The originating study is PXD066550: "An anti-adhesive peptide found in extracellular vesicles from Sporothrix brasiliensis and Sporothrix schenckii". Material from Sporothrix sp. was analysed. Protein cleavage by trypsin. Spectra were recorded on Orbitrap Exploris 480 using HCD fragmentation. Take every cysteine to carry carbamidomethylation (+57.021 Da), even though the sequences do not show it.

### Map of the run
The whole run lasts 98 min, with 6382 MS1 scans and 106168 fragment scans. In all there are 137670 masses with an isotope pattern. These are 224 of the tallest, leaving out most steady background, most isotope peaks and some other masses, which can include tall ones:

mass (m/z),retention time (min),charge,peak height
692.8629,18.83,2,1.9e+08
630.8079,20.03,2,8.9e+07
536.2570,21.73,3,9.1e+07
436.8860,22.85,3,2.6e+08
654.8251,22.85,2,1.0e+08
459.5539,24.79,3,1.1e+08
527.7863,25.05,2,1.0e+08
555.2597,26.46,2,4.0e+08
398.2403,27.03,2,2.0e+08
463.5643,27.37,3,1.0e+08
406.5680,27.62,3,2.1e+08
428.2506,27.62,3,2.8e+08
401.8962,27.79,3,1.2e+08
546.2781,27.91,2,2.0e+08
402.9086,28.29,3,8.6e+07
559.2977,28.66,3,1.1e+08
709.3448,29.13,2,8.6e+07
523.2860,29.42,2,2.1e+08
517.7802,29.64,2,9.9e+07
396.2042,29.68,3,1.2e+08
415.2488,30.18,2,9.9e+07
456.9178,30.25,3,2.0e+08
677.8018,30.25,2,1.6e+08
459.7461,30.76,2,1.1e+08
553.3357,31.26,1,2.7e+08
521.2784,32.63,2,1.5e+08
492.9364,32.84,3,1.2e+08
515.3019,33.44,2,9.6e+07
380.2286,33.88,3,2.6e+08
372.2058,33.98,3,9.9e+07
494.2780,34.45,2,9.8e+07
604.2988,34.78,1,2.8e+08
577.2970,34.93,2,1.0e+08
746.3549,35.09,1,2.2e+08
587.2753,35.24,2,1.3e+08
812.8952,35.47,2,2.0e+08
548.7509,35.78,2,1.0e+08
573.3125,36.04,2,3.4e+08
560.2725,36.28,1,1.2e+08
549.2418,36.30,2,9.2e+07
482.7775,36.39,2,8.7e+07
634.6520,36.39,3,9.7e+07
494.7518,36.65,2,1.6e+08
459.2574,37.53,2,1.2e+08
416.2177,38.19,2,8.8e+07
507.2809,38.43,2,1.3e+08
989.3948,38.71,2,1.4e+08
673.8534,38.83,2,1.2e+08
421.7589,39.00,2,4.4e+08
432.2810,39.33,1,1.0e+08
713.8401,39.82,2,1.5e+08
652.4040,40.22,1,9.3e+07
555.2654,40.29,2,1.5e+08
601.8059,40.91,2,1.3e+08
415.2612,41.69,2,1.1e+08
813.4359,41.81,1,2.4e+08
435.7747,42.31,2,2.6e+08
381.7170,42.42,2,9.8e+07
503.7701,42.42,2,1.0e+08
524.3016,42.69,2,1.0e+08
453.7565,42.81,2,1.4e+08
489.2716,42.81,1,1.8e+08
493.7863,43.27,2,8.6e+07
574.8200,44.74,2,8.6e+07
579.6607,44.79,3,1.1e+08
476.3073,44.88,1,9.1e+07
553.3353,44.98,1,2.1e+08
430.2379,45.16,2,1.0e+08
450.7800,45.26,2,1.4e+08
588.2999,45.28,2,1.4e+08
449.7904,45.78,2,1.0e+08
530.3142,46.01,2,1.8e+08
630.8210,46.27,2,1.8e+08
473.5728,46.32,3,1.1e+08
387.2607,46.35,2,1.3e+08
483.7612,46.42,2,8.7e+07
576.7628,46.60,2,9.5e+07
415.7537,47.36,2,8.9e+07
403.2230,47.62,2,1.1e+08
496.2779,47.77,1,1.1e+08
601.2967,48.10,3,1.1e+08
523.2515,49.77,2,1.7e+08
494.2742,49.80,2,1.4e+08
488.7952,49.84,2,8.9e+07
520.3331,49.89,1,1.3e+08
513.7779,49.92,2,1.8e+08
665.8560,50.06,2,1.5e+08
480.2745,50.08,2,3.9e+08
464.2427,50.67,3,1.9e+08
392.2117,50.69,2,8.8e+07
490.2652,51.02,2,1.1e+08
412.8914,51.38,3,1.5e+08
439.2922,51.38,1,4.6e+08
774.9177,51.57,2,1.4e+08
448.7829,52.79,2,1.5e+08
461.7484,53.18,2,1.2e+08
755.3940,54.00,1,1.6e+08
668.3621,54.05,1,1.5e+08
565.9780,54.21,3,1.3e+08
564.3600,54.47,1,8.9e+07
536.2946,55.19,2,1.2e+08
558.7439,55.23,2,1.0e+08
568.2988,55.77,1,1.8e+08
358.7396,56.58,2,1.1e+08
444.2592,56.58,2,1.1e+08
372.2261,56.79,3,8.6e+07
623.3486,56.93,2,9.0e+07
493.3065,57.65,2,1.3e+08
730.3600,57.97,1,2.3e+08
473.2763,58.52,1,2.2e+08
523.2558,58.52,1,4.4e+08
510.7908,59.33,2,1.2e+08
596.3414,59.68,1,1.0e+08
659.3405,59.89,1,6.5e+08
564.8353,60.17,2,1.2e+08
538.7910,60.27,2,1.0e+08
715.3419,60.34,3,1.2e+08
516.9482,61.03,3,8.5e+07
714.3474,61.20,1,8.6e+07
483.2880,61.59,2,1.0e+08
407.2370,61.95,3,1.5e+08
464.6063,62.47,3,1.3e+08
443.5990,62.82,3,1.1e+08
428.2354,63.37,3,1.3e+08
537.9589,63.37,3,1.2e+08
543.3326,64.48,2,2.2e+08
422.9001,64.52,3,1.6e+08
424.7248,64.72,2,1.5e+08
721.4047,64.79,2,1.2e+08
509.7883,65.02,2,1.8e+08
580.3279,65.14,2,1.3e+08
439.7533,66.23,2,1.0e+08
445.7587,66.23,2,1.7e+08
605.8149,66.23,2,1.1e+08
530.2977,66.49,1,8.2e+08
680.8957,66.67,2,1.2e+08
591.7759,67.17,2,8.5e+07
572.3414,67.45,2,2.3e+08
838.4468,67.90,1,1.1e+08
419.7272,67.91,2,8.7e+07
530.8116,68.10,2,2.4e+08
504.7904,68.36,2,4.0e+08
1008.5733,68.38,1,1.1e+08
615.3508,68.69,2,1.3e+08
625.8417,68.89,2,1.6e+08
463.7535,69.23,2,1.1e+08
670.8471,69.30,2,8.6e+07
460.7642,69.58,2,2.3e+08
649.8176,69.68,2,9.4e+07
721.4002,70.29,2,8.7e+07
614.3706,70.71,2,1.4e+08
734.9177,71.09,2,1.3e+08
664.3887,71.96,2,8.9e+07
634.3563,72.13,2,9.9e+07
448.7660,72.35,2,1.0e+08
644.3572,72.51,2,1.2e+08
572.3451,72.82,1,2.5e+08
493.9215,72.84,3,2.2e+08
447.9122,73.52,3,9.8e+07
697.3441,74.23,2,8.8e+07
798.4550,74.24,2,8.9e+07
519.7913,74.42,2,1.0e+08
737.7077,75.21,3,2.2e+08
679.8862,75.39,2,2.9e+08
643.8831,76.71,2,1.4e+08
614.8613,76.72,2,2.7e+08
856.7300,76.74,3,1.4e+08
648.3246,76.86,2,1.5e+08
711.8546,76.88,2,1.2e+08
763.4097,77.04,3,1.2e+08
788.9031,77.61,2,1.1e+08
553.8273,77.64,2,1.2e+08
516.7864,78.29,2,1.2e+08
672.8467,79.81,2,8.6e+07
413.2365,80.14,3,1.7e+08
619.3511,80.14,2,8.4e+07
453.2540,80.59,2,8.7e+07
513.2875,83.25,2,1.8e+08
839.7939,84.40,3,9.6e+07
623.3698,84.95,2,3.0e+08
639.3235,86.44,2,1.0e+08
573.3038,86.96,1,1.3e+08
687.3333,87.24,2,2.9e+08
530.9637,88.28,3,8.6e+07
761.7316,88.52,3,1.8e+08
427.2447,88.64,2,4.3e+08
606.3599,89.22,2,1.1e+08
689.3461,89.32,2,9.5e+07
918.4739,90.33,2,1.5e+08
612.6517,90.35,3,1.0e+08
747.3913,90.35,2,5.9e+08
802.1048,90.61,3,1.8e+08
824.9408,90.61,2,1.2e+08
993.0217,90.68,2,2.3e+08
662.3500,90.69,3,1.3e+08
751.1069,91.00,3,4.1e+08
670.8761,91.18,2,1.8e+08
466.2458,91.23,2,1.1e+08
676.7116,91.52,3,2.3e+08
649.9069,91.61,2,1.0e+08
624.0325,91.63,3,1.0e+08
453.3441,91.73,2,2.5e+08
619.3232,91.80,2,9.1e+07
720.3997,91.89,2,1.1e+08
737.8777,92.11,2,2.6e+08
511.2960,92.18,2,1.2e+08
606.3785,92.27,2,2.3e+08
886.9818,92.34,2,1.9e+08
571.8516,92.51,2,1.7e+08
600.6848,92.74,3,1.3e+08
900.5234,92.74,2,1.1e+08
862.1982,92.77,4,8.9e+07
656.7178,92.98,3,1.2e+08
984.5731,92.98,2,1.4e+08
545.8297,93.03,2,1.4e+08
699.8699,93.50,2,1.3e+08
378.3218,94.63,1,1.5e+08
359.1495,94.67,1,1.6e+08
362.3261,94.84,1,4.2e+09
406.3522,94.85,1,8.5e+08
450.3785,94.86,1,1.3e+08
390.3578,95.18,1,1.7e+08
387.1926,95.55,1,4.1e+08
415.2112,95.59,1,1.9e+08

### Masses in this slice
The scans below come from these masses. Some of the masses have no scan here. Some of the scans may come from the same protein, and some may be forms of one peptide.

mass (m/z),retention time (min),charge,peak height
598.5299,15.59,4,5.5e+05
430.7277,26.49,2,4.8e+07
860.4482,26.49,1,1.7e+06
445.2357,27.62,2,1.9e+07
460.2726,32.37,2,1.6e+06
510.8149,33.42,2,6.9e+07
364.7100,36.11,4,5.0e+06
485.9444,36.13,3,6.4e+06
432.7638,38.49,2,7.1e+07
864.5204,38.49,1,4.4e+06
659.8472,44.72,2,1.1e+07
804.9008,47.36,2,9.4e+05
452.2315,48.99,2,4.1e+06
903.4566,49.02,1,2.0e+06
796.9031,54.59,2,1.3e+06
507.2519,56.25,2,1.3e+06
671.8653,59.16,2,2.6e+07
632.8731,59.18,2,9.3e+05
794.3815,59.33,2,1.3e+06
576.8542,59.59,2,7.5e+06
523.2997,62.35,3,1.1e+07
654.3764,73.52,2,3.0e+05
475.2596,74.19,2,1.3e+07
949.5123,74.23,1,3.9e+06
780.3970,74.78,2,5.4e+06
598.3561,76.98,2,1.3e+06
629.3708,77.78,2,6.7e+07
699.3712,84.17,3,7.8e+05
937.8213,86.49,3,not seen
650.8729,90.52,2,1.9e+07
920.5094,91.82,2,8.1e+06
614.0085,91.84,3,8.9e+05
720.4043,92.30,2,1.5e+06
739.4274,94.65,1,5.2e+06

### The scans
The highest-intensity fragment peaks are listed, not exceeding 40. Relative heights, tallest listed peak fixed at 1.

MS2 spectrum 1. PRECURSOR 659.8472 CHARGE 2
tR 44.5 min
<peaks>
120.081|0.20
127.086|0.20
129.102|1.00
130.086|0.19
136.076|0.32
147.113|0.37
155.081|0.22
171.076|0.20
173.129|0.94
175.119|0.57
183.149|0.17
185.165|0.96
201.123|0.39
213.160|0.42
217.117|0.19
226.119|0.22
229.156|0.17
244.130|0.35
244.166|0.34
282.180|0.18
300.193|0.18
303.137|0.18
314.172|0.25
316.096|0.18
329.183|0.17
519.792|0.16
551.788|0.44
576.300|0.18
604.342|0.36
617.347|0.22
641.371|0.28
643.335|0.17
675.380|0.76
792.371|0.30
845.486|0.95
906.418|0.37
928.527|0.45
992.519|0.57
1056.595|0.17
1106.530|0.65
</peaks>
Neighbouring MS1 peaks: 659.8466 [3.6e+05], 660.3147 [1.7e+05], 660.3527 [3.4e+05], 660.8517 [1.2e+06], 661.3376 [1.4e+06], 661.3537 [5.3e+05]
Fragment matches:
129.102 → y1-H2O
130.086 → y1-NH3
147.113 → y1
185.165 → a2
213.160 → b2
282.180 → b3-H2O
300.193 → b3
576.300 → y5
792.371 → y7
906.418 → y8
1106.530 → y10
Sequences that fit:
#1 IVSLNSESNDLK, 99%
From: protein-synthesizing GTPase (GCD11, A0ABP0BR89, Sporothrix eucalyptigena)

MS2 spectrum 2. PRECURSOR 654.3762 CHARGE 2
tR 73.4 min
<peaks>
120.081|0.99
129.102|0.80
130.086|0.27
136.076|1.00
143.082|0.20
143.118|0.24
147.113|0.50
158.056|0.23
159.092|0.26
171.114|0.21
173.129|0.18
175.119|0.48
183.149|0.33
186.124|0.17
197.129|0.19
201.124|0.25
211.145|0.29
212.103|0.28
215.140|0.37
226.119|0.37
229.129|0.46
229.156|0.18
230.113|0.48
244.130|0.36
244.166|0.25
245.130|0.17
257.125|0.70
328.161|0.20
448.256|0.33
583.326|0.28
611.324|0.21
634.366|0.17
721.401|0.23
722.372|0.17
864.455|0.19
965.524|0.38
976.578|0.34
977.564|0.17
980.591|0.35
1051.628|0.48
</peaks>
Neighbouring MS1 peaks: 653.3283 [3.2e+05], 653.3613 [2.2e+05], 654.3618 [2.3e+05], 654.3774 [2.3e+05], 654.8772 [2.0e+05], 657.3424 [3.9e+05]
Fragment matches:
129.102 → y1-H2O
130.086 → y1-NH3
147.113 → y1
158.056 → b2
229.129 → a3
257.125 → b3
328.161 → b4
980.591 → y10
1051.628 → y11
Sequences that fit:
#1 (+43.01)-GGVAGGSILHGVLK, 35%
From: protein-synthesizing GTPase (GCD11, A0ABP0BR89, Sporothrix eucalyptigena), if the peptide is right

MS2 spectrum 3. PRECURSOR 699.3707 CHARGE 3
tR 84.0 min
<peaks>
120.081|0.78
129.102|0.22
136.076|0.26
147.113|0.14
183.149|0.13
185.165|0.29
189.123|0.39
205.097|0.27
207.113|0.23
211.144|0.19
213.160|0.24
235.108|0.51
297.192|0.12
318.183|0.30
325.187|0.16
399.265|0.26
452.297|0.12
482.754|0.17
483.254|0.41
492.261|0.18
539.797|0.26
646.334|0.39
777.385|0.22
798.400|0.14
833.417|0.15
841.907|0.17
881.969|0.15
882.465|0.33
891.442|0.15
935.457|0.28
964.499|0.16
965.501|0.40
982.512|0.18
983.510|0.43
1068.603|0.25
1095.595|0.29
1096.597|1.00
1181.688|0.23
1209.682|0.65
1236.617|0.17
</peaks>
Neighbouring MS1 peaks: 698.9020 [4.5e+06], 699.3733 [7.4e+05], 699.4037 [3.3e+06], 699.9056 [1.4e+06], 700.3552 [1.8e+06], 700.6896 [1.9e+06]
Fragment matches:
136.076 → imm(Y)
207.113 → a2
235.108 → b2
646.334 → y5
881.969 → y17++
Sequences that fit:
#1 YAVPGGLIGVGTHIDPTLCR, 60%
From: protein-synthesizing GTPase (GCD11, A0ABP0BR89, Sporothrix eucalyptigena), if the peptide is right
Likely interfering peptide: FGIVEGLM(+15.99)TTVHSYTATQK (3+), giving y1 147.113, b2 205.097, b3 318.183, y7 798.400, y8 935.457, y11 1236.617

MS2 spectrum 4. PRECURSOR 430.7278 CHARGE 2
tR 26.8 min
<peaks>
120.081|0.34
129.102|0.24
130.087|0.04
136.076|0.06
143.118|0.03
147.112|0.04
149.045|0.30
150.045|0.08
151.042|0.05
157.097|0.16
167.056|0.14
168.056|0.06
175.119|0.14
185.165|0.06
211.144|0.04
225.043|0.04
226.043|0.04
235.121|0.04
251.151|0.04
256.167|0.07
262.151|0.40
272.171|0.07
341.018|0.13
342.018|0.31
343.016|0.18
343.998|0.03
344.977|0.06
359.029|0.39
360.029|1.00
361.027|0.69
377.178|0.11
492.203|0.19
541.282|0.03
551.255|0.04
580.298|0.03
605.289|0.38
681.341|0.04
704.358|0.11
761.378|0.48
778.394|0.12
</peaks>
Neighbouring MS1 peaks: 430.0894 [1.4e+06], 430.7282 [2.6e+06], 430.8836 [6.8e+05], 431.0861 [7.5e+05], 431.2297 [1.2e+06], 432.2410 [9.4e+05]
Fragment matches:
129.102 → a2
157.097 → b2
175.119 → y1
256.167 → b3
262.151 → y2
377.178 → y3
492.203 → y4
605.289 → y5
704.358 → y6
761.378 → y7
Sequences that fit:
#1 VGVLDDSR, 99%
From: Ribosomal 40S subunit protein S9B (RPS9B, A0ABP0B7V4, Sporothrix eucalyptigena)

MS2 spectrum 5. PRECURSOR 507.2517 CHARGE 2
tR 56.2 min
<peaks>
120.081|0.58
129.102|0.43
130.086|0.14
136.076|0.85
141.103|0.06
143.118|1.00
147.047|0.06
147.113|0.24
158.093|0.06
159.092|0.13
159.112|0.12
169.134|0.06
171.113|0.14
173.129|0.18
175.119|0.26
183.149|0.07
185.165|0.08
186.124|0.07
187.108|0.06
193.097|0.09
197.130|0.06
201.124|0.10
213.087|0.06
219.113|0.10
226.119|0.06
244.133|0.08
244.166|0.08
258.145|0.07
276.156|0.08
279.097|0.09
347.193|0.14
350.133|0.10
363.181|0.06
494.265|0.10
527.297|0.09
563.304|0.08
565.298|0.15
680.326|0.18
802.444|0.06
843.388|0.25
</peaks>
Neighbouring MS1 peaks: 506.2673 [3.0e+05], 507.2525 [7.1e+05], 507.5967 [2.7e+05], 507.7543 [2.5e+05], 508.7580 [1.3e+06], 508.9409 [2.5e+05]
Fragment matches:
120.081 → imm(F)
129.102 → y1-H2O
130.086 → y1-NH3
136.076 → imm(Y)
143.118 → a2
147.113 → y1
171.113 → b2
219.113 → int AF
258.145 → y2-H2O
276.156 → y2
279.097 → int YD
347.193 → y3
350.133 → int YDA
494.265 → y4
565.298 → y5
680.326 → y6
843.388 → y7
Sequences that fit:
#1 GIYDAFAEK, 99%
From: Succinate-semialdehyde dehydrogenase (UGA2, A0ABP0E1P3, Sporothrix epigloea)

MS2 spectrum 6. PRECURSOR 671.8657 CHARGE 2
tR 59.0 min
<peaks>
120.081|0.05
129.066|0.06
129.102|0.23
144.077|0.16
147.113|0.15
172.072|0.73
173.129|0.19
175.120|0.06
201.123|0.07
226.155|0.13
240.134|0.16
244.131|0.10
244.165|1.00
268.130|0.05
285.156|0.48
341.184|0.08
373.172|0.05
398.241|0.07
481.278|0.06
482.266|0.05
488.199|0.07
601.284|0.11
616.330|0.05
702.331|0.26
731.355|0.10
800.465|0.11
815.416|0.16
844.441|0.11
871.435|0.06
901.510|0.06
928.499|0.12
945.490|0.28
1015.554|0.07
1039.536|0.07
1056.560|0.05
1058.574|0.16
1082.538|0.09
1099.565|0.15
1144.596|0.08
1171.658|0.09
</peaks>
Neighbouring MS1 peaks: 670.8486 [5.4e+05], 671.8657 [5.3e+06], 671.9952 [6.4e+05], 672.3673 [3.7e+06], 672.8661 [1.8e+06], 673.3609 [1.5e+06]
Fragment matches:
129.102 → y1-H2O
144.077 → a1
147.113 → y1
172.072 → b1
226.155 → y2-H2O
244.131 → int KD
244.165 → y2
268.130 → b2-NH3
285.156 → b2
341.184 → y3-H2O
373.172 → int DEK
398.241 → b3
481.278 → b4-H2O
482.266 → b4-NH3
488.199 → int DEKD
616.330 → y5
731.355 → y6
844.441 → y7
945.490 → y8
1058.574 → y9
1082.538 → b9-NH3
1099.565 → b9
1171.658 → y10
Sequences that fit:
#1 (+43.01)-QLLTLDEKDPK, 85%
From: Ribosomal 40S subunit protein S9B (RPS9B, A0ABP0B7V4, Sporothrix eucalyptigena)

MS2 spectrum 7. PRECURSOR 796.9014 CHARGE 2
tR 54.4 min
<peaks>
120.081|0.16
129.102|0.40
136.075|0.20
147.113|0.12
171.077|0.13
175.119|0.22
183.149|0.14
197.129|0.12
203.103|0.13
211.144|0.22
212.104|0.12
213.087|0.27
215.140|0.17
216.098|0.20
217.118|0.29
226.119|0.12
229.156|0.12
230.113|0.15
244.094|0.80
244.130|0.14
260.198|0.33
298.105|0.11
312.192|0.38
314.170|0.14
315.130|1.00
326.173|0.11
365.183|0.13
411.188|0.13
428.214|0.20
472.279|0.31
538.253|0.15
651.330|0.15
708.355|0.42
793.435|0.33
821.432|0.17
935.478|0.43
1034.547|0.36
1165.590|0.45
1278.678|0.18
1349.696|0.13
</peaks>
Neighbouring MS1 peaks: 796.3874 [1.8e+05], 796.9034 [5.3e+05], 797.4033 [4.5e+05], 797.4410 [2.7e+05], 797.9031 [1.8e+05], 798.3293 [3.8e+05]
Fragment matches:
129.102 → y1-H2O
147.113 → y1
212.104 → int TGA-H2O
216.098 → a2
230.113 → int TGA
244.094 → b2
298.105 → b3-NH3
314.170 → int EAI
315.130 → b3
411.188 → b4-NH3
428.214 → b4
651.330 → y7
708.355 → y8
821.432 → y9
935.478 → y10
1034.547 → y11
1165.590 → y12
1278.678 → y13
1349.696 → y14
Sequences that fit:
#1 NEAIMVNIGSTSTGAK, 99%
From: protein-synthesizing GTPase (GCD11, A0ABP0BR89, Sporothrix eucalyptigena)

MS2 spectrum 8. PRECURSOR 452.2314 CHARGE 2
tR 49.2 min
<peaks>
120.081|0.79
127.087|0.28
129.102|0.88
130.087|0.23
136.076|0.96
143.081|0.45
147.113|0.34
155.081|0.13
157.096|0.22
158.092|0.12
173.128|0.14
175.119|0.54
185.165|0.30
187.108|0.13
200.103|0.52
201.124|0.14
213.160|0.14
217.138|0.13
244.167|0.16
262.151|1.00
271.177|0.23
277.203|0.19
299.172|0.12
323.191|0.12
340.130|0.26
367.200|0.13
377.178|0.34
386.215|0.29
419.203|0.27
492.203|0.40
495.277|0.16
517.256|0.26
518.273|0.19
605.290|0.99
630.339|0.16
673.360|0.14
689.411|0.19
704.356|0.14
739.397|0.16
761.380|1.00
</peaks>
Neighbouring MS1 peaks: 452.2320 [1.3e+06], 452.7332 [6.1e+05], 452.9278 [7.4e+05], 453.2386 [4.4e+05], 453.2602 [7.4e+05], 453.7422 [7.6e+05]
Compared with scan 4, this peptide measures about 43.01 Da heavier. Recurring here: that scan's y1, y2, y3, y4, y5, y6 and y7. Shifted by that mass: that scan's b2 to 200.103, b3 to 299.172.
Fragment matches:
129.102 → int GV-CO
143.081 → b1
157.096 → int GV
158.092 → y1-NH3
175.119 → y1
185.165 → int VL-CO
200.103 → b2
213.160 → int VL
262.151 → y2
271.177 → a3
299.172 → b3
377.178 → y3
492.203 → y4
605.290 → y5
704.356 → y6
761.380 → y7
Sequences that fit:
#1 (+43.01)-VGVLDDSR, 90%
From: Ribosomal 40S subunit protein S9B (RPS9B, A0ABP0B7V4, Sporothrix eucalyptigena)

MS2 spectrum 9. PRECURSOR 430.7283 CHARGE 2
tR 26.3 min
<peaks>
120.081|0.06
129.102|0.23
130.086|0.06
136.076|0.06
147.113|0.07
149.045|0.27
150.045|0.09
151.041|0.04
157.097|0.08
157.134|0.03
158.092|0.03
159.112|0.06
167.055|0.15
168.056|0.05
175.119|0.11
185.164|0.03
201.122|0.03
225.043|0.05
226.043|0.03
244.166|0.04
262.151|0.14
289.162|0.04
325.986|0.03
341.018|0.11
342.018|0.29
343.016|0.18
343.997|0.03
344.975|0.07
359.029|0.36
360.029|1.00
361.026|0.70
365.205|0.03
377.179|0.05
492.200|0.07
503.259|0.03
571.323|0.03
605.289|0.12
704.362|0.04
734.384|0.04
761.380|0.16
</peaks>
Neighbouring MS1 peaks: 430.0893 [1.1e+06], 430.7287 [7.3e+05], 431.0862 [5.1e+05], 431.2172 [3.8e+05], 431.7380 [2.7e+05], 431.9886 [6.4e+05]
Same precursor as scan 4. Recurring here: that scan's b2, y1, y2, y3, y4, y5, y6 and y7.
Fragment matches:
129.102 → a2
157.097 → b2
158.092 → y1-NH3
175.119 → y1
262.151 → y2
377.179 → y3
492.200 → y4
605.289 → y5
704.362 → y6
761.380 → y7
Sequences that fit:
#1 VGVLDDSR, 99%
From: Ribosomal 40S subunit protein S9B (RPS9B, A0ABP0B7V4, Sporothrix eucalyptigena)

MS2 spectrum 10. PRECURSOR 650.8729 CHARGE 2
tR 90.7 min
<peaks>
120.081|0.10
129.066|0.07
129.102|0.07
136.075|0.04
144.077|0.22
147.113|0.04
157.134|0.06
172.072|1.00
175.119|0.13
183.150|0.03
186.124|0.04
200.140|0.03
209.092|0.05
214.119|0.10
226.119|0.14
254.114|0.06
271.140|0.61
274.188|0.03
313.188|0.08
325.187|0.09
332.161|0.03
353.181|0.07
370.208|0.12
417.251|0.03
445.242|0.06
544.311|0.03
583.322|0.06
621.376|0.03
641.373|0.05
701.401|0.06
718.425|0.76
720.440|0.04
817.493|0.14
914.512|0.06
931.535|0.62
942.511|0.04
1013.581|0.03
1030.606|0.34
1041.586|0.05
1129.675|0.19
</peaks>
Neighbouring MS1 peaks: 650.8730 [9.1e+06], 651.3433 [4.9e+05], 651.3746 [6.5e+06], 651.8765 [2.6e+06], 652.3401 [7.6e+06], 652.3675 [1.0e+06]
Fragment matches:
120.081 → imm(F)
144.077 → a1
172.072 → b1
175.119 → y1
186.124 → int VN-CO
214.119 → int VN
254.114 → b2-NH3
271.140 → b2
274.188 → y2
313.188 → int VVN
332.161 → int PSF
353.181 → b3-NH3
370.208 → b3
445.242 → int PSFI
544.311 → int PSFIV
583.322 → b5
621.376 → y5
701.401 → y6-NH3
718.425 → y6
817.493 → y7
914.512 → y8-NH3
931.535 → y8
1013.581 → y9-NH3
1030.606 → y9
1129.675 → y10
Sequences that fit:
#1 (+43.01)-QVVNVPSFIVR, 90%
From: Ribosomal 40S subunit protein S9B (RPS9B, A0ABP0B7V4, Sporothrix eucalyptigena)

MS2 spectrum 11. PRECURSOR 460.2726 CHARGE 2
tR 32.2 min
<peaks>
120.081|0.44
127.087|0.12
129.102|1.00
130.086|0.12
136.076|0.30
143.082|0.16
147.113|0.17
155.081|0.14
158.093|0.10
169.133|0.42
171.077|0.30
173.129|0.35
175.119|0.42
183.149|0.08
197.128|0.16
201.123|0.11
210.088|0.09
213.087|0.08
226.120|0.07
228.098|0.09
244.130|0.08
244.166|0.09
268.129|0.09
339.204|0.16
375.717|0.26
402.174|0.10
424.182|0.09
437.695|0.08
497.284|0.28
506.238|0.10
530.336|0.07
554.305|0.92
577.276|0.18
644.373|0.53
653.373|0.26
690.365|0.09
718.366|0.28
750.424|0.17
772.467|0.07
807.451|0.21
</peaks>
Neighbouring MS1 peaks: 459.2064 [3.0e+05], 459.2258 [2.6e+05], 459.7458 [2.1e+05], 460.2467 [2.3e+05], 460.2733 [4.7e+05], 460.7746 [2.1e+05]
Fragment matches:
120.081 → imm(F)
158.093 → y1-NH3
175.119 → y1
530.336 → y4
644.373 → y5
772.467 → y6
Sequences that fit:
#1 FKNELIR, 85%
#2 FKNEIIR, 10%
From: protein-synthesizing GTPase (GCD11, A0ABP0BR89, Sporothrix eucalyptigena)

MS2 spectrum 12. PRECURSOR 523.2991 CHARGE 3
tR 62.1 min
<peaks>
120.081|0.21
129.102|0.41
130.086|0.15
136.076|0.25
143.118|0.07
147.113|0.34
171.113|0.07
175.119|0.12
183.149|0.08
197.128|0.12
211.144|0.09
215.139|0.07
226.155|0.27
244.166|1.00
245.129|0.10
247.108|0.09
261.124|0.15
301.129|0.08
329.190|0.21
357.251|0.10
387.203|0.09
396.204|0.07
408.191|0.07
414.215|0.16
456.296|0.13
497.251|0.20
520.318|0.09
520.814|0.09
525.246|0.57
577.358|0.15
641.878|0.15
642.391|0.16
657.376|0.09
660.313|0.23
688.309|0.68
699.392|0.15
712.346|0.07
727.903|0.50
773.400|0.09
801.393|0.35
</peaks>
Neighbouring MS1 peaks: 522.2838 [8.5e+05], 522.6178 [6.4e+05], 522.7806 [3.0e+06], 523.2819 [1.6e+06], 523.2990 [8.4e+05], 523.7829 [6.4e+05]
Fragment matches:
143.118 → a2
171.113 → b2
175.119 → y1
456.296 → y8++
520.814 → y9++
577.358 → y10++
641.878 → y11++
642.391 → y6
699.392 → y12++
727.903 → y13++
Sequences that fit:
#1 LGDEIEIRPGLVTR, 99%
From: protein-synthesizing GTPase (GCD11, A0ABP0BR89, Sporothrix eucalyptigena)

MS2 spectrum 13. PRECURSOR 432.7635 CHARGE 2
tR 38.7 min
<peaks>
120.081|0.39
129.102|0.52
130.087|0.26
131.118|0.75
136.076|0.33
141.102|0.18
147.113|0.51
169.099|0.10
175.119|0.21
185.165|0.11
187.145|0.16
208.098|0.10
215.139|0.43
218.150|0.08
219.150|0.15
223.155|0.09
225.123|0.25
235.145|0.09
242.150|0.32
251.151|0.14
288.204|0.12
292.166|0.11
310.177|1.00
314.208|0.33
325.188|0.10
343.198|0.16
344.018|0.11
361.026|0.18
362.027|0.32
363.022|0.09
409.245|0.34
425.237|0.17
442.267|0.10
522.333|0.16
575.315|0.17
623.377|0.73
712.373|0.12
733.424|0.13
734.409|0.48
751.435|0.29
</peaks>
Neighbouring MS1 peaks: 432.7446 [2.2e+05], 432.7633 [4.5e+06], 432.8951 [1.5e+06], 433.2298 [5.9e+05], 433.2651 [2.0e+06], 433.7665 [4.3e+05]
Fragment matches:
129.102 → y1-H2O
130.087 → y1-NH3
136.076 → imm(Y)
147.113 → y1
187.145 → int TL-CO
215.139 → int TL
225.123 → b2-NH3
242.150 → b2
292.166 → y2-H2O
310.177 → y2
314.208 → int TLV
325.188 → b3-H2O
343.198 → b3
409.245 → y3
442.267 → int QTLV
522.333 → y4
623.377 → y5
733.424 → y6-H2O
734.409 → y6-NH3
751.435 → y6
Sequences that fit:
#1 LQTLVYK, 99%
From: Ribosomal 40S subunit protein S9B (RPS9B, A0ABP0B7V4, Sporothrix eucalyptigena)

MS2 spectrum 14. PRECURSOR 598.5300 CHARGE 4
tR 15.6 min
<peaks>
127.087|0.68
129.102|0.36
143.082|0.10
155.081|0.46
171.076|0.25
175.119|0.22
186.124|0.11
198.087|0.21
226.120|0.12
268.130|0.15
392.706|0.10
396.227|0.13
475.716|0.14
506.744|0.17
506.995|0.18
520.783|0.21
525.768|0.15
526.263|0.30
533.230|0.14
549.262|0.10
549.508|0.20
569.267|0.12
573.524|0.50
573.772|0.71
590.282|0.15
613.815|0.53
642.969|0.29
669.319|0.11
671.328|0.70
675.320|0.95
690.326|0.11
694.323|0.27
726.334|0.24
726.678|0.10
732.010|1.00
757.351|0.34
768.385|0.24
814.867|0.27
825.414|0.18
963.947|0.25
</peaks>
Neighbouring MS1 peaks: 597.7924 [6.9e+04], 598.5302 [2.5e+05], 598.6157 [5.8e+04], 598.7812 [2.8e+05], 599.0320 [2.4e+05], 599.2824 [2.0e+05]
Fragment matches: no ion series assigned
Sequences that fit: no confident match

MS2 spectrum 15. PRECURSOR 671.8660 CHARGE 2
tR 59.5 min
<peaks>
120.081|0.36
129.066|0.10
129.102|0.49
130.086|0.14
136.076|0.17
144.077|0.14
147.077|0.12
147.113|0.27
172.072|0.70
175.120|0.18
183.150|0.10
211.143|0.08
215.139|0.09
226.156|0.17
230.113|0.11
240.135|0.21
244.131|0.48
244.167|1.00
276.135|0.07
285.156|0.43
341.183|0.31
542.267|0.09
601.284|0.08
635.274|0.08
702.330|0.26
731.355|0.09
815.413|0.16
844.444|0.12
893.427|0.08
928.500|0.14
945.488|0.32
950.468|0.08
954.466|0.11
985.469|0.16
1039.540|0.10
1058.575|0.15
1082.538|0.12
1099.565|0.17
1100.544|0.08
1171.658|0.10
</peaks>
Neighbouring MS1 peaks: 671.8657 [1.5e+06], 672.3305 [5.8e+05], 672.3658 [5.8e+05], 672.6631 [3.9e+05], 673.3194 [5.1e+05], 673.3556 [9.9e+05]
The same precursor as scan 6. Shared peaks include scan 6's b9, y1, y2, y6, y7, y8, y9 and y10.
Fragment matches:
129.102 → y1-H2O
130.086 → y1-NH3
144.077 → a1
147.113 → y1
172.072 → b1
215.139 → int LT
226.156 → y2-H2O
244.131 → int KD
244.167 → y2
285.156 → b2
341.183 → y3-H2O
731.355 → y6
844.444 → y7
945.488 → y8
1058.575 → y9
1082.538 → b9-NH3
1099.565 → b9
1171.658 → y10
Sequences that fit:
#1 (+43.01)-QLLTLDEKDPK, 90%
From: Ribosomal 40S subunit protein S9B (RPS9B, A0ABP0B7V4, Sporothrix eucalyptigena)

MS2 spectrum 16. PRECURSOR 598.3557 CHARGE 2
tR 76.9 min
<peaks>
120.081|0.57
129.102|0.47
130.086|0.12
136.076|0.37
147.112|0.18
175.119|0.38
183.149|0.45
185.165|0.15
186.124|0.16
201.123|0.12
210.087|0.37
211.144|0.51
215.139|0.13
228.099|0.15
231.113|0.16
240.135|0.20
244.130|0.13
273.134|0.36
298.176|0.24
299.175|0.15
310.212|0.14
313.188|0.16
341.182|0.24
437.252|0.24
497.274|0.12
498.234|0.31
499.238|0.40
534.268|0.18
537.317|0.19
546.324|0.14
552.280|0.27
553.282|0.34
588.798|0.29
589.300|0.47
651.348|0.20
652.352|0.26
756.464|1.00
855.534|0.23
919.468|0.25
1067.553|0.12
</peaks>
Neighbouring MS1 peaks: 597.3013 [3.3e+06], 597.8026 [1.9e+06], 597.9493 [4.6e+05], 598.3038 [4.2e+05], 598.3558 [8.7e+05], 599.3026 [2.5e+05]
Fragment matches:
129.102 → y1-H2O
130.086 → y1-NH3
147.112 → y1
210.087 → b2-H2O
228.099 → b2
298.176 → int PIS
310.212 → int PIV
313.188 → a3
341.182 → b3
497.274 → int PISAQ
546.324 → y5
756.464 → y7
855.534 → y8
Sequences that fit:
#1 (+43.01)-SPIVPISAQLK, 90%
From: protein-synthesizing GTPase (GCD11, A0ABP0BR89, Sporothrix eucalyptigena)

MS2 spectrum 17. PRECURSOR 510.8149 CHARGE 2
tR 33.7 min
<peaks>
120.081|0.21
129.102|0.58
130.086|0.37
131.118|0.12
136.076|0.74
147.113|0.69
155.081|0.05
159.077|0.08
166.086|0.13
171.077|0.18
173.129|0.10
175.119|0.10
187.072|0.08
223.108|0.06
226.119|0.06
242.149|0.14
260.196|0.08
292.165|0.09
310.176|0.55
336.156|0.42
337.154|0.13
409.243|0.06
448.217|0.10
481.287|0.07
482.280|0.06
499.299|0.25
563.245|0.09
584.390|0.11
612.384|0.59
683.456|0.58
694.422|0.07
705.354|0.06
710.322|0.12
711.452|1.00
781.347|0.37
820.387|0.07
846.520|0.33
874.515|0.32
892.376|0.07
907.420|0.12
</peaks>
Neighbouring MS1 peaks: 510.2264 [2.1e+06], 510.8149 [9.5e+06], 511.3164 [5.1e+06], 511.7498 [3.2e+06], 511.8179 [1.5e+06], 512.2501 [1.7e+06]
Against scan 13, this peptide measures about 156.10 Da heavier. The peaks in common include scan 13's y1, y2 and y3. Moved by the same mass: that scan's b3 to 499.299 (b4 here).
Fragment matches:
129.102 → y1-H2O
130.086 → y1-NH3
136.076 → imm(Y)
147.113 → y1
242.149 → int LQ
292.165 → y2-H2O
310.176 → y2
409.243 → y3
481.287 → b4-H2O
499.299 → b4
584.390 → a5
612.384 → b5
683.456 → a6
694.422 → b6-NH3
711.452 → b6
846.520 → a7
874.515 → b7
Sequences that fit:
#1 RLQTLVYK, 98%
From: Ribosomal 40S subunit protein S9B (RPS9B, A0ABP0B7V4, Sporothrix eucalyptigena)

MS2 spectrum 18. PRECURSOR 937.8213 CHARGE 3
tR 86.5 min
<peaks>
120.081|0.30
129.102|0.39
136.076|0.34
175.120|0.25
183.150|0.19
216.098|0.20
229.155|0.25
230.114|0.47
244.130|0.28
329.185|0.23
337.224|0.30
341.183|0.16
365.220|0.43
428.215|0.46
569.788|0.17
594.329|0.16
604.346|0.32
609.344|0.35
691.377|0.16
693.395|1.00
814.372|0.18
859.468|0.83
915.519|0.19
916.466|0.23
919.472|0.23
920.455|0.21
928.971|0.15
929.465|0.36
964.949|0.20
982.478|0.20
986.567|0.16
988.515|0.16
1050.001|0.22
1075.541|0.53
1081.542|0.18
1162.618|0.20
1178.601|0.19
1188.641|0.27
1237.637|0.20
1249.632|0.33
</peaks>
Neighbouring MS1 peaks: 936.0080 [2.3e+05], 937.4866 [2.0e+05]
Fragment matches:
120.081 → imm(F)
129.102 → y1-H2O
229.155 → y2-NH3
569.788 → b11++
604.346 → y6
691.377 → y7
859.468 → y9
982.478 → b9
988.515 → y10
1075.541 → y11
1081.542 → b10
1178.601 → y24-H2O++
1188.641 → y12
1237.637 → b12
Sequences that fit:
#1 VAEHLEVGM(+15.99)VGVNTGLISEPASPFGGVK at M+1, 90%
From: Succinate-semialdehyde dehydrogenase (UGA2, A0ABP0E1P3, Sporothrix epigloea)

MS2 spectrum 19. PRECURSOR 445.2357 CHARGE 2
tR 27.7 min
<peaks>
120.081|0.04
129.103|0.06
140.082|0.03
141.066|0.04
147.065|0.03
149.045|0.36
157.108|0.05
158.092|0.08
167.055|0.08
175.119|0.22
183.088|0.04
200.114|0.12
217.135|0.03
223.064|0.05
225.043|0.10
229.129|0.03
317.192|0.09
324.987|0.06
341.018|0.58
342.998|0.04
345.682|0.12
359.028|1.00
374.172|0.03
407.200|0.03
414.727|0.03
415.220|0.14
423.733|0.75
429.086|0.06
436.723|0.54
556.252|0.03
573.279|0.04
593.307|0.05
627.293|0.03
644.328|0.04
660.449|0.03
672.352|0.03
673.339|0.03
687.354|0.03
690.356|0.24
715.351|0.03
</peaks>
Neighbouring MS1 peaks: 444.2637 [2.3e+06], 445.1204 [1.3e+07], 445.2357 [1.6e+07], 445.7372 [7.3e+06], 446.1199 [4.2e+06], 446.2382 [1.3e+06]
Fragment matches:
120.081 → imm(F)
157.108 → y1-H2O
158.092 → y1-NH3
175.119 → y1
200.114 → b1
229.129 → y2-NH3
317.192 → y3
345.682 → y6++
374.172 → int PFE
436.723 → prec-NH3++
556.252 → b4-NH3
573.279 → b4
593.307 → y5
627.293 → b5-NH3
672.352 → y6-H2O
687.354 → a6
690.356 → y6
715.351 → b6
Sequences that fit:
#1 (+43.01)-RPFEAAR, 85%
From: Ribosomal 40S subunit protein S9B (RPS9B, A0ABP0B7V4, Sporothrix eucalyptigena)

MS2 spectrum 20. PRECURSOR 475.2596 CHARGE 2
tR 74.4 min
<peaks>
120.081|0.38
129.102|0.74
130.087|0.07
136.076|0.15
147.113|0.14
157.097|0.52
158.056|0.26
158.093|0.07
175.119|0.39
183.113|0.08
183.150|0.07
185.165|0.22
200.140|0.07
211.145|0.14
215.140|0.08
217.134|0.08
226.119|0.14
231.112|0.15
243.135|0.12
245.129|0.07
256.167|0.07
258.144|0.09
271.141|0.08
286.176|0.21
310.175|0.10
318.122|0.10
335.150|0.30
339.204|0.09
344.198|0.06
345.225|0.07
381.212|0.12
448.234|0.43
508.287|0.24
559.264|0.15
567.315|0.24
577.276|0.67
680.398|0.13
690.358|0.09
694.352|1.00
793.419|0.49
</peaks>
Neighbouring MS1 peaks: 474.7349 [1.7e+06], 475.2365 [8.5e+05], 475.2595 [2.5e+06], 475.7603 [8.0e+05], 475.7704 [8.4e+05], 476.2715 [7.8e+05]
Fragment matches:
129.102 → a1
136.076 → imm(Y)
157.097 → b1
158.093 → y1-NH3
175.119 → y1
256.167 → b2
345.225 → y3
508.287 → y4
694.352 → y6
793.419 → y7
Sequences that fit:
#1 (+43.01)-LVGEYGLR, 90%
From: Ribosomal 40S subunit protein S9B (RPS9B, A0ABP0B7V4, Sporothrix eucalyptigena)

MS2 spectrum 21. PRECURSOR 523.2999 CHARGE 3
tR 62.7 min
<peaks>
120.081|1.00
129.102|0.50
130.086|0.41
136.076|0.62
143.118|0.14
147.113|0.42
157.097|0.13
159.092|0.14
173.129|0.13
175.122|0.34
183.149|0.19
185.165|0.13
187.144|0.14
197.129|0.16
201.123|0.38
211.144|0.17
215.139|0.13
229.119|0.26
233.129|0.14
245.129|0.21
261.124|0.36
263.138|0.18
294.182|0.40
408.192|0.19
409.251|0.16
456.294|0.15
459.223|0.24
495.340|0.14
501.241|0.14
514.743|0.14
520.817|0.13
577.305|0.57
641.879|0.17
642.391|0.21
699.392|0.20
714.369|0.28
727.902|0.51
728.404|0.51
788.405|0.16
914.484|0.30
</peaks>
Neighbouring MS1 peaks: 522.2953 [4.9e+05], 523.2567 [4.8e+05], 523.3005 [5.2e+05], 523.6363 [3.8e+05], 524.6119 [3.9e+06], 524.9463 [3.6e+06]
The same precursor as scan 12. Shared peaks include that scan's y1, y6, y8++, y9++, y11++, y12++ and y13++.
Fragment matches:
143.118 → a2
175.122 → y1
456.294 → y8++
520.817 → y9++
641.879 → y11++
642.391 → y6
699.392 → y12++
727.902 → y13++
728.404 → y13++ M+1
Sequences that fit:
#1 LGDEIEIRPGLVTR, 99%
From: protein-synthesizing GTPase (GCD11, A0ABP0BR89, Sporothrix eucalyptigena)

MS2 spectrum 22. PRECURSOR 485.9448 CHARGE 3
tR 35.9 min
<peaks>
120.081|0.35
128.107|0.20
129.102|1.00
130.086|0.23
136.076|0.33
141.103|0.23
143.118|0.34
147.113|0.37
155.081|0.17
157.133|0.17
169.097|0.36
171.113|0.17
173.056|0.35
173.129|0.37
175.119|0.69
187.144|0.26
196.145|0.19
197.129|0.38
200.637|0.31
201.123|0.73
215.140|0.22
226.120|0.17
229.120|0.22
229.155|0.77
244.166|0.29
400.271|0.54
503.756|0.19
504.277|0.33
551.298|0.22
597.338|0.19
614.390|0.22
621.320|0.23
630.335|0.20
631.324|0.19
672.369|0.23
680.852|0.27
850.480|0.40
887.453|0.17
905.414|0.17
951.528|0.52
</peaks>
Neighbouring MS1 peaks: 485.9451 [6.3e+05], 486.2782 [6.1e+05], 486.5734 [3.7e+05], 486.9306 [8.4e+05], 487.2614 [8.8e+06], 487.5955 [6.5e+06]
Fragment matches:
175.119 → y1
200.637 → y3++
551.298 → y9++
887.453 → y7
Sequences that fit:
#1 QLLTLDEKDPKR, 90%
From: Ribosomal 40S subunit protein S9B (RPS9B, A0ABP0B7V4, Sporothrix eucalyptigena)

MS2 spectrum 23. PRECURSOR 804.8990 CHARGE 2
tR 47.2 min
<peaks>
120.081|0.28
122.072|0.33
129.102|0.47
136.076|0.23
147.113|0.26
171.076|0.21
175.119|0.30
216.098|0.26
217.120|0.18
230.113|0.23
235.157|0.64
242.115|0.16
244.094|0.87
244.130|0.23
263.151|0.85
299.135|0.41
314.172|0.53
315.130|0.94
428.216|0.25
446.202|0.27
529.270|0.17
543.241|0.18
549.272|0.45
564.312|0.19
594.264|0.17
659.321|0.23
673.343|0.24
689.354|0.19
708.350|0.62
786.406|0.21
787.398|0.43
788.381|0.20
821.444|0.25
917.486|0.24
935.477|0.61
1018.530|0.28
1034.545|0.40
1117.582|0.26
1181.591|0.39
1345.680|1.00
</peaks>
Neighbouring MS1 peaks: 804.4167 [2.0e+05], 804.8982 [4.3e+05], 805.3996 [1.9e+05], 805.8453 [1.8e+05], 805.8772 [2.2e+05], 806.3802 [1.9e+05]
Compared with scan 7, this peptide measures about 16.00 Da heavier. Recurring here: scan 7's b2, b3, b4, y1, y8, y9, y10 and y11. Shifted by that mass: that scan's y12 to 1181.591.
Fragment matches:
129.102 → y1-H2O
147.113 → y1
216.098 → a2
230.113 → int TGA
244.094 → b2
314.172 → int EAI
315.130 → b3
428.216 → b4
708.350 → y8
821.444 → y9
917.486 → y10-H2O
935.477 → y10
1034.545 → y11
1117.582 → y12-CH4SO
1181.591 → y12
Sequences that fit:
#1 NEAIM(+15.99)VNIGSTSTGAK, 99%
From: protein-synthesizing GTPase (GCD11, A0ABP0BR89, Sporothrix eucalyptigena)

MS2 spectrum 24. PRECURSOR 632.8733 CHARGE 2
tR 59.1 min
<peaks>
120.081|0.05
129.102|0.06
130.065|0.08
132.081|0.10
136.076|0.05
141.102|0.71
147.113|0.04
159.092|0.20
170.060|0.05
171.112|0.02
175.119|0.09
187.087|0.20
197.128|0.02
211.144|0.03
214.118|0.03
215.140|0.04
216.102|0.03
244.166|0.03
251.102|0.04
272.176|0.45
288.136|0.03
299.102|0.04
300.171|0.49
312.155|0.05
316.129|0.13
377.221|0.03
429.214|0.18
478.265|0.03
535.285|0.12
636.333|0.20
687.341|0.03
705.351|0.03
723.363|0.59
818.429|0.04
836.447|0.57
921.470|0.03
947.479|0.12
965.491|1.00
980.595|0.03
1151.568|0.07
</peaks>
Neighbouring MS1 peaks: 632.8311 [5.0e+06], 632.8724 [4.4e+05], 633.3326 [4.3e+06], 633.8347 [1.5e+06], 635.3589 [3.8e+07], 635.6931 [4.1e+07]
Fragment matches:
129.102 → y1-H2O
147.113 → y1
214.118 → b3
980.595 → y10
Sequences that fit:
#1 GGVAGGSILHGVLK, 60%
From: protein-synthesizing GTPase (GCD11, A0ABP0BR89, Sporothrix eucalyptigena), if the peptide is right
Likely interfering peptide: LWELSTGTTTR (2+), giving y1 175.119, b2 300.171, b3 429.214, y4 478.265, y5 535.285, y6 636.333, y7 723.363, y8 836.447, y9 965.491, y10 1151.568

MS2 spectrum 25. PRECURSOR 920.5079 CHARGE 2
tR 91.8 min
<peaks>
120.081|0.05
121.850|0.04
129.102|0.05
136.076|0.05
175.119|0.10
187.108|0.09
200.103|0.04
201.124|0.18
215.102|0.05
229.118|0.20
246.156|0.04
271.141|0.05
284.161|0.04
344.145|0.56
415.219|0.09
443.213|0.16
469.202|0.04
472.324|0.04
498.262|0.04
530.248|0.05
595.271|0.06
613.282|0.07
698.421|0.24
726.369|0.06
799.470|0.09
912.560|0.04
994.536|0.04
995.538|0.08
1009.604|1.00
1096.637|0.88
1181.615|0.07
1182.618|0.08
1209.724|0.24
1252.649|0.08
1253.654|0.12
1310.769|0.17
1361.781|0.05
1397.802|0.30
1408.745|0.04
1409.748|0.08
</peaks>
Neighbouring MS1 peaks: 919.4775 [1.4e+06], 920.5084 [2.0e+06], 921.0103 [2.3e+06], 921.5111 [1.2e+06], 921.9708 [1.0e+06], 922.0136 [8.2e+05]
Fragment matches:
175.119 → y1
187.108 → int VS
201.124 → a2
215.102 → int DV
229.118 → b2
246.156 → y2
344.145 → b3
415.219 → a4
443.213 → b4
472.324 → y4
530.248 → b5
613.282 → b6-H2O
698.421 → y6
726.369 → b7-H2O
799.470 → y7
912.560 → y8
1009.604 → y9
1096.637 → y10
1209.724 → y11
1310.769 → y12
1397.802 → y13
Sequences that fit:
#1 DLDVSTLSPLTPEIIAR, 99%
From: protein-synthesizing GTPase (GCD11, A0ABP0BR89, Sporothrix eucalyptigena)

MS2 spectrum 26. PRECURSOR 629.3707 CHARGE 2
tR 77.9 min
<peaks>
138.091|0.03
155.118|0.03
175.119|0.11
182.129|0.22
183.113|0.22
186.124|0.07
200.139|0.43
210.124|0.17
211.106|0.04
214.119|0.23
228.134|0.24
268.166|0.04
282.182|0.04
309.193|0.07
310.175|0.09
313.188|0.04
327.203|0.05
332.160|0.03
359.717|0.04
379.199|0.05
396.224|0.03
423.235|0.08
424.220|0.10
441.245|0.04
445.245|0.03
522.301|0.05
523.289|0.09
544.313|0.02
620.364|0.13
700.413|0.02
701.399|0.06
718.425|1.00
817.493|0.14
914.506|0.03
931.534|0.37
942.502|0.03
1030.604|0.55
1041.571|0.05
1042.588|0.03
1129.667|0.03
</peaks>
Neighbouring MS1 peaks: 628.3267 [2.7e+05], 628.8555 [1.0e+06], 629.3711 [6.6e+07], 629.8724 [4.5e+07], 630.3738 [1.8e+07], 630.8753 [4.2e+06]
Compared with scan 10, the neutral mass is about 43.00 Da lighter. Recurring here: that scan's y1, y6, y7, y8, y9 and y10. Shifted by that mass: scan 10's b2 to 228.134, b3 to 327.203.
Fragment matches:
175.119 → y1
186.124 → int VN-CO
200.139 → a2
210.124 → b2-H2O
211.106 → b2-NH3
214.119 → int VN
228.134 → b2
309.193 → b3-H2O
310.175 → b3-NH3
313.188 → int VVN
327.203 → b3
332.160 → int PSF
359.717 → y6++
423.235 → b4-H2O
424.220 → b4-NH3
441.245 → b4
445.245 → int PSFI
522.301 → b5-H2O
523.289 → b5-NH3
544.313 → int PSFIV
620.364 → prec-H2O++
700.413 → y6-H2O
701.399 → y6-NH3
718.425 → y6
817.493 → y7
914.506 → y8-NH3
931.534 → y8
1030.604 → y9
1129.667 → y10
Sequences that fit:
#1 QVVNVPSFIVR, 99%
From: Ribosomal 40S subunit protein S9B (RPS9B, A0ABP0B7V4, Sporothrix eucalyptigena)

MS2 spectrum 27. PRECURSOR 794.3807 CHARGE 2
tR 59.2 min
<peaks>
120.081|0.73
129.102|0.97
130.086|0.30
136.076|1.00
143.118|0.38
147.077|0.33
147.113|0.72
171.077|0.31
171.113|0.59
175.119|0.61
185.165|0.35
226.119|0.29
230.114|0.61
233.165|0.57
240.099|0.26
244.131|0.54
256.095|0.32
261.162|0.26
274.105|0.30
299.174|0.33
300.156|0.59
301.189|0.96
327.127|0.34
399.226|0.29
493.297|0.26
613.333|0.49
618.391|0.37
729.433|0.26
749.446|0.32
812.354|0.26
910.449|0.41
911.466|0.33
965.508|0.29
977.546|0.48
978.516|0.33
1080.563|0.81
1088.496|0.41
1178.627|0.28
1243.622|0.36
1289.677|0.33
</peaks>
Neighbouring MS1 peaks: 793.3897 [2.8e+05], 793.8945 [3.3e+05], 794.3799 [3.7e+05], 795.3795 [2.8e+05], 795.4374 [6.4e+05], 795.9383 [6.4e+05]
Fragment matches:
129.102 → y1-H2O
130.086 → y1-NH3
136.076 → imm(Y)
147.113 → y1
256.095 → b3-H2O
274.105 → b3
300.156 → int GIE
327.127 → b4-H2O
910.449 → y7
1080.563 → y9
1243.622 → y10
Sequences that fit:
#1 EGSAYGIEEYQITK, 90%
From: Succinate-semialdehyde dehydrogenase (UGA2, A0ABP0E1P3, Sporothrix epigloea)

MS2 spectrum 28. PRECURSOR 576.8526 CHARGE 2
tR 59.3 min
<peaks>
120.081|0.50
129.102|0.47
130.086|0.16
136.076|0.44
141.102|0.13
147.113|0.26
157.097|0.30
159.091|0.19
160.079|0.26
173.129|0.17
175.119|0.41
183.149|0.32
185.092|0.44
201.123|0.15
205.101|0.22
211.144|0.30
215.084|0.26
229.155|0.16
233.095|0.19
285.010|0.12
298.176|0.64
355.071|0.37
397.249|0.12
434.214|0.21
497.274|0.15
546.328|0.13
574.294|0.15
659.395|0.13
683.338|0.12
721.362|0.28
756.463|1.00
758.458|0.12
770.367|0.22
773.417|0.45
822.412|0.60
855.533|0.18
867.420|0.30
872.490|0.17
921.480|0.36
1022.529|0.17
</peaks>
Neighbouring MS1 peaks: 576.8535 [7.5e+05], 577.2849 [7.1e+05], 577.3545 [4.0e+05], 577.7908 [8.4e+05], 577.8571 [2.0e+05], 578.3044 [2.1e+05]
Compared with scan 16, the neutral mass is about 43.01 Da lighter. Recurring here: that scan's y1, y5, y7 and y8. Moved by the same mass: scan 16's b2 to 185.092, b3 to 298.176.
Fragment matches:
129.102 → y1-H2O
130.086 → y1-NH3
147.113 → y1
157.097 → a2
185.092 → b2
298.176 → b3
397.249 → b4
497.274 → int PISAQ
546.328 → y5
756.463 → y7
855.533 → y8
Sequences that fit:
#1 SPIVPISAQLK, 99%
From: protein-synthesizing GTPase (GCD11, A0ABP0BR89, Sporothrix eucalyptigena)
Likely interfering peptide: MTVTFQVGDR (2+), giving y1 175.119, b2 233.095, y5 574.294, y6 721.362, y7 822.412, y8 921.480, y9 1022.529

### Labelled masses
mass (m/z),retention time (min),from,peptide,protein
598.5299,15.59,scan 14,no label,-
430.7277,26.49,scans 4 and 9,VGVLDDSR,RPS9B
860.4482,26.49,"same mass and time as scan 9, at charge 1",VGVLDDSR,RPS9B
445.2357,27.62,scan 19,(+43.01)-RPFEAAR,RPS9B
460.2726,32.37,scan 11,FKNELIR,GCD11
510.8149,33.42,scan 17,RLQTLVYK,RPS9B
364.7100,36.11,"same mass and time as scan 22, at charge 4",QLLTLDEKDPKR,RPS9B
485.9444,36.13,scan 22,QLLTLDEKDPKR,RPS9B
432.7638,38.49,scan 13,LQTLVYK,RPS9B
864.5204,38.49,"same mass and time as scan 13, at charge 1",LQTLVYK,RPS9B
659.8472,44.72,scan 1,IVSLNSESNDLK,GCD11
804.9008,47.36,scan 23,NEAIM(+15.99)VNIGSTSTGAK,GCD11
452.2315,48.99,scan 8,(+43.01)-VGVLDDSR,RPS9B
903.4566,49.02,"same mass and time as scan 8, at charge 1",(+43.01)-VGVLDDSR,RPS9B
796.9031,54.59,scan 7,NEAIMVNIGSTSTGAK,GCD11
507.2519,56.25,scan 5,GIYDAFAEK,UGA2
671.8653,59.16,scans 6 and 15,(+43.01)-QLLTLDEKDPK,RPS9B
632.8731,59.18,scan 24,GGVAGGSILHGVLK (uncertain),"GCD11, if the peptide is right"
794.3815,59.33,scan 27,EGSAYGIEEYQITK,UGA2
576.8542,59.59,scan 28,SPIVPISAQLK,GCD11
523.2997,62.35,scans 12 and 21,LGDEIEIRPGLVTR,GCD11
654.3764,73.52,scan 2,(+43.01)-GGVAGGSILHGVLK (only a guess),"GCD11, if the peptide is right"
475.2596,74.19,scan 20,(+43.01)-LVGEYGLR,RPS9B
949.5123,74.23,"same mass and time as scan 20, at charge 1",(+43.01)-LVGEYGLR,RPS9B
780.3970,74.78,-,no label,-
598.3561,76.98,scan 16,(+43.01)-SPIVPISAQLK,GCD11
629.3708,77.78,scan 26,QVVNVPSFIVR,RPS9B
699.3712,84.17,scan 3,YAVPGGLIGVGTHIDPTLCR (uncertain),"GCD11, if the peptide is right"
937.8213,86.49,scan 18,VAEHLEVGM(+15.99)VGVNTGLISEPASPFGGVK at M+1,UGA2
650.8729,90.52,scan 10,(+43.01)-QVVNVPSFIVR,RPS9B
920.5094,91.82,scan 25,DLDVSTLSPLTPEIIAR,GCD11
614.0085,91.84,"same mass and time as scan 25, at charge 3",DLDVSTLSPLTPEIIAR,GCD11
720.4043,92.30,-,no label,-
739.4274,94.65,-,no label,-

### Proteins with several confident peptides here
- Scans 1, 7, 11, 12, 16, 21, 23, 25 and 28: 6 peptides of protein-synthesizing GTPase (GCD11, A0ABP0BR89, Sporothrix eucalyptigena). These scans cover residues 69-85, 116-122, 266-276, 337-350, 365-376 and 447-462 of its 516 residues. Scans 2, 3 and 24 may belong here too.
- Scans 4, 6, 8, 9, 10, 13, 15, 17, 19, 20, 22 and 26: 8 peptides of Ribosomal 40S subunit protein S9B (RPS9B, A0ABP0B7V4, Sporothrix eucalyptigena). These scans cover residues 15-21, 28-35, 56-67, 81-88, 106-113 and 137-147 of its 190 residues.
- Scans 5, 18 and 27: 3 peptides of Succinate-semialdehyde dehydrogenase (UGA2, A0ABP0E1P3, Sporothrix epigloea). These scans cover residues 305-313, 435-462 and 469-482 of its 495 residues.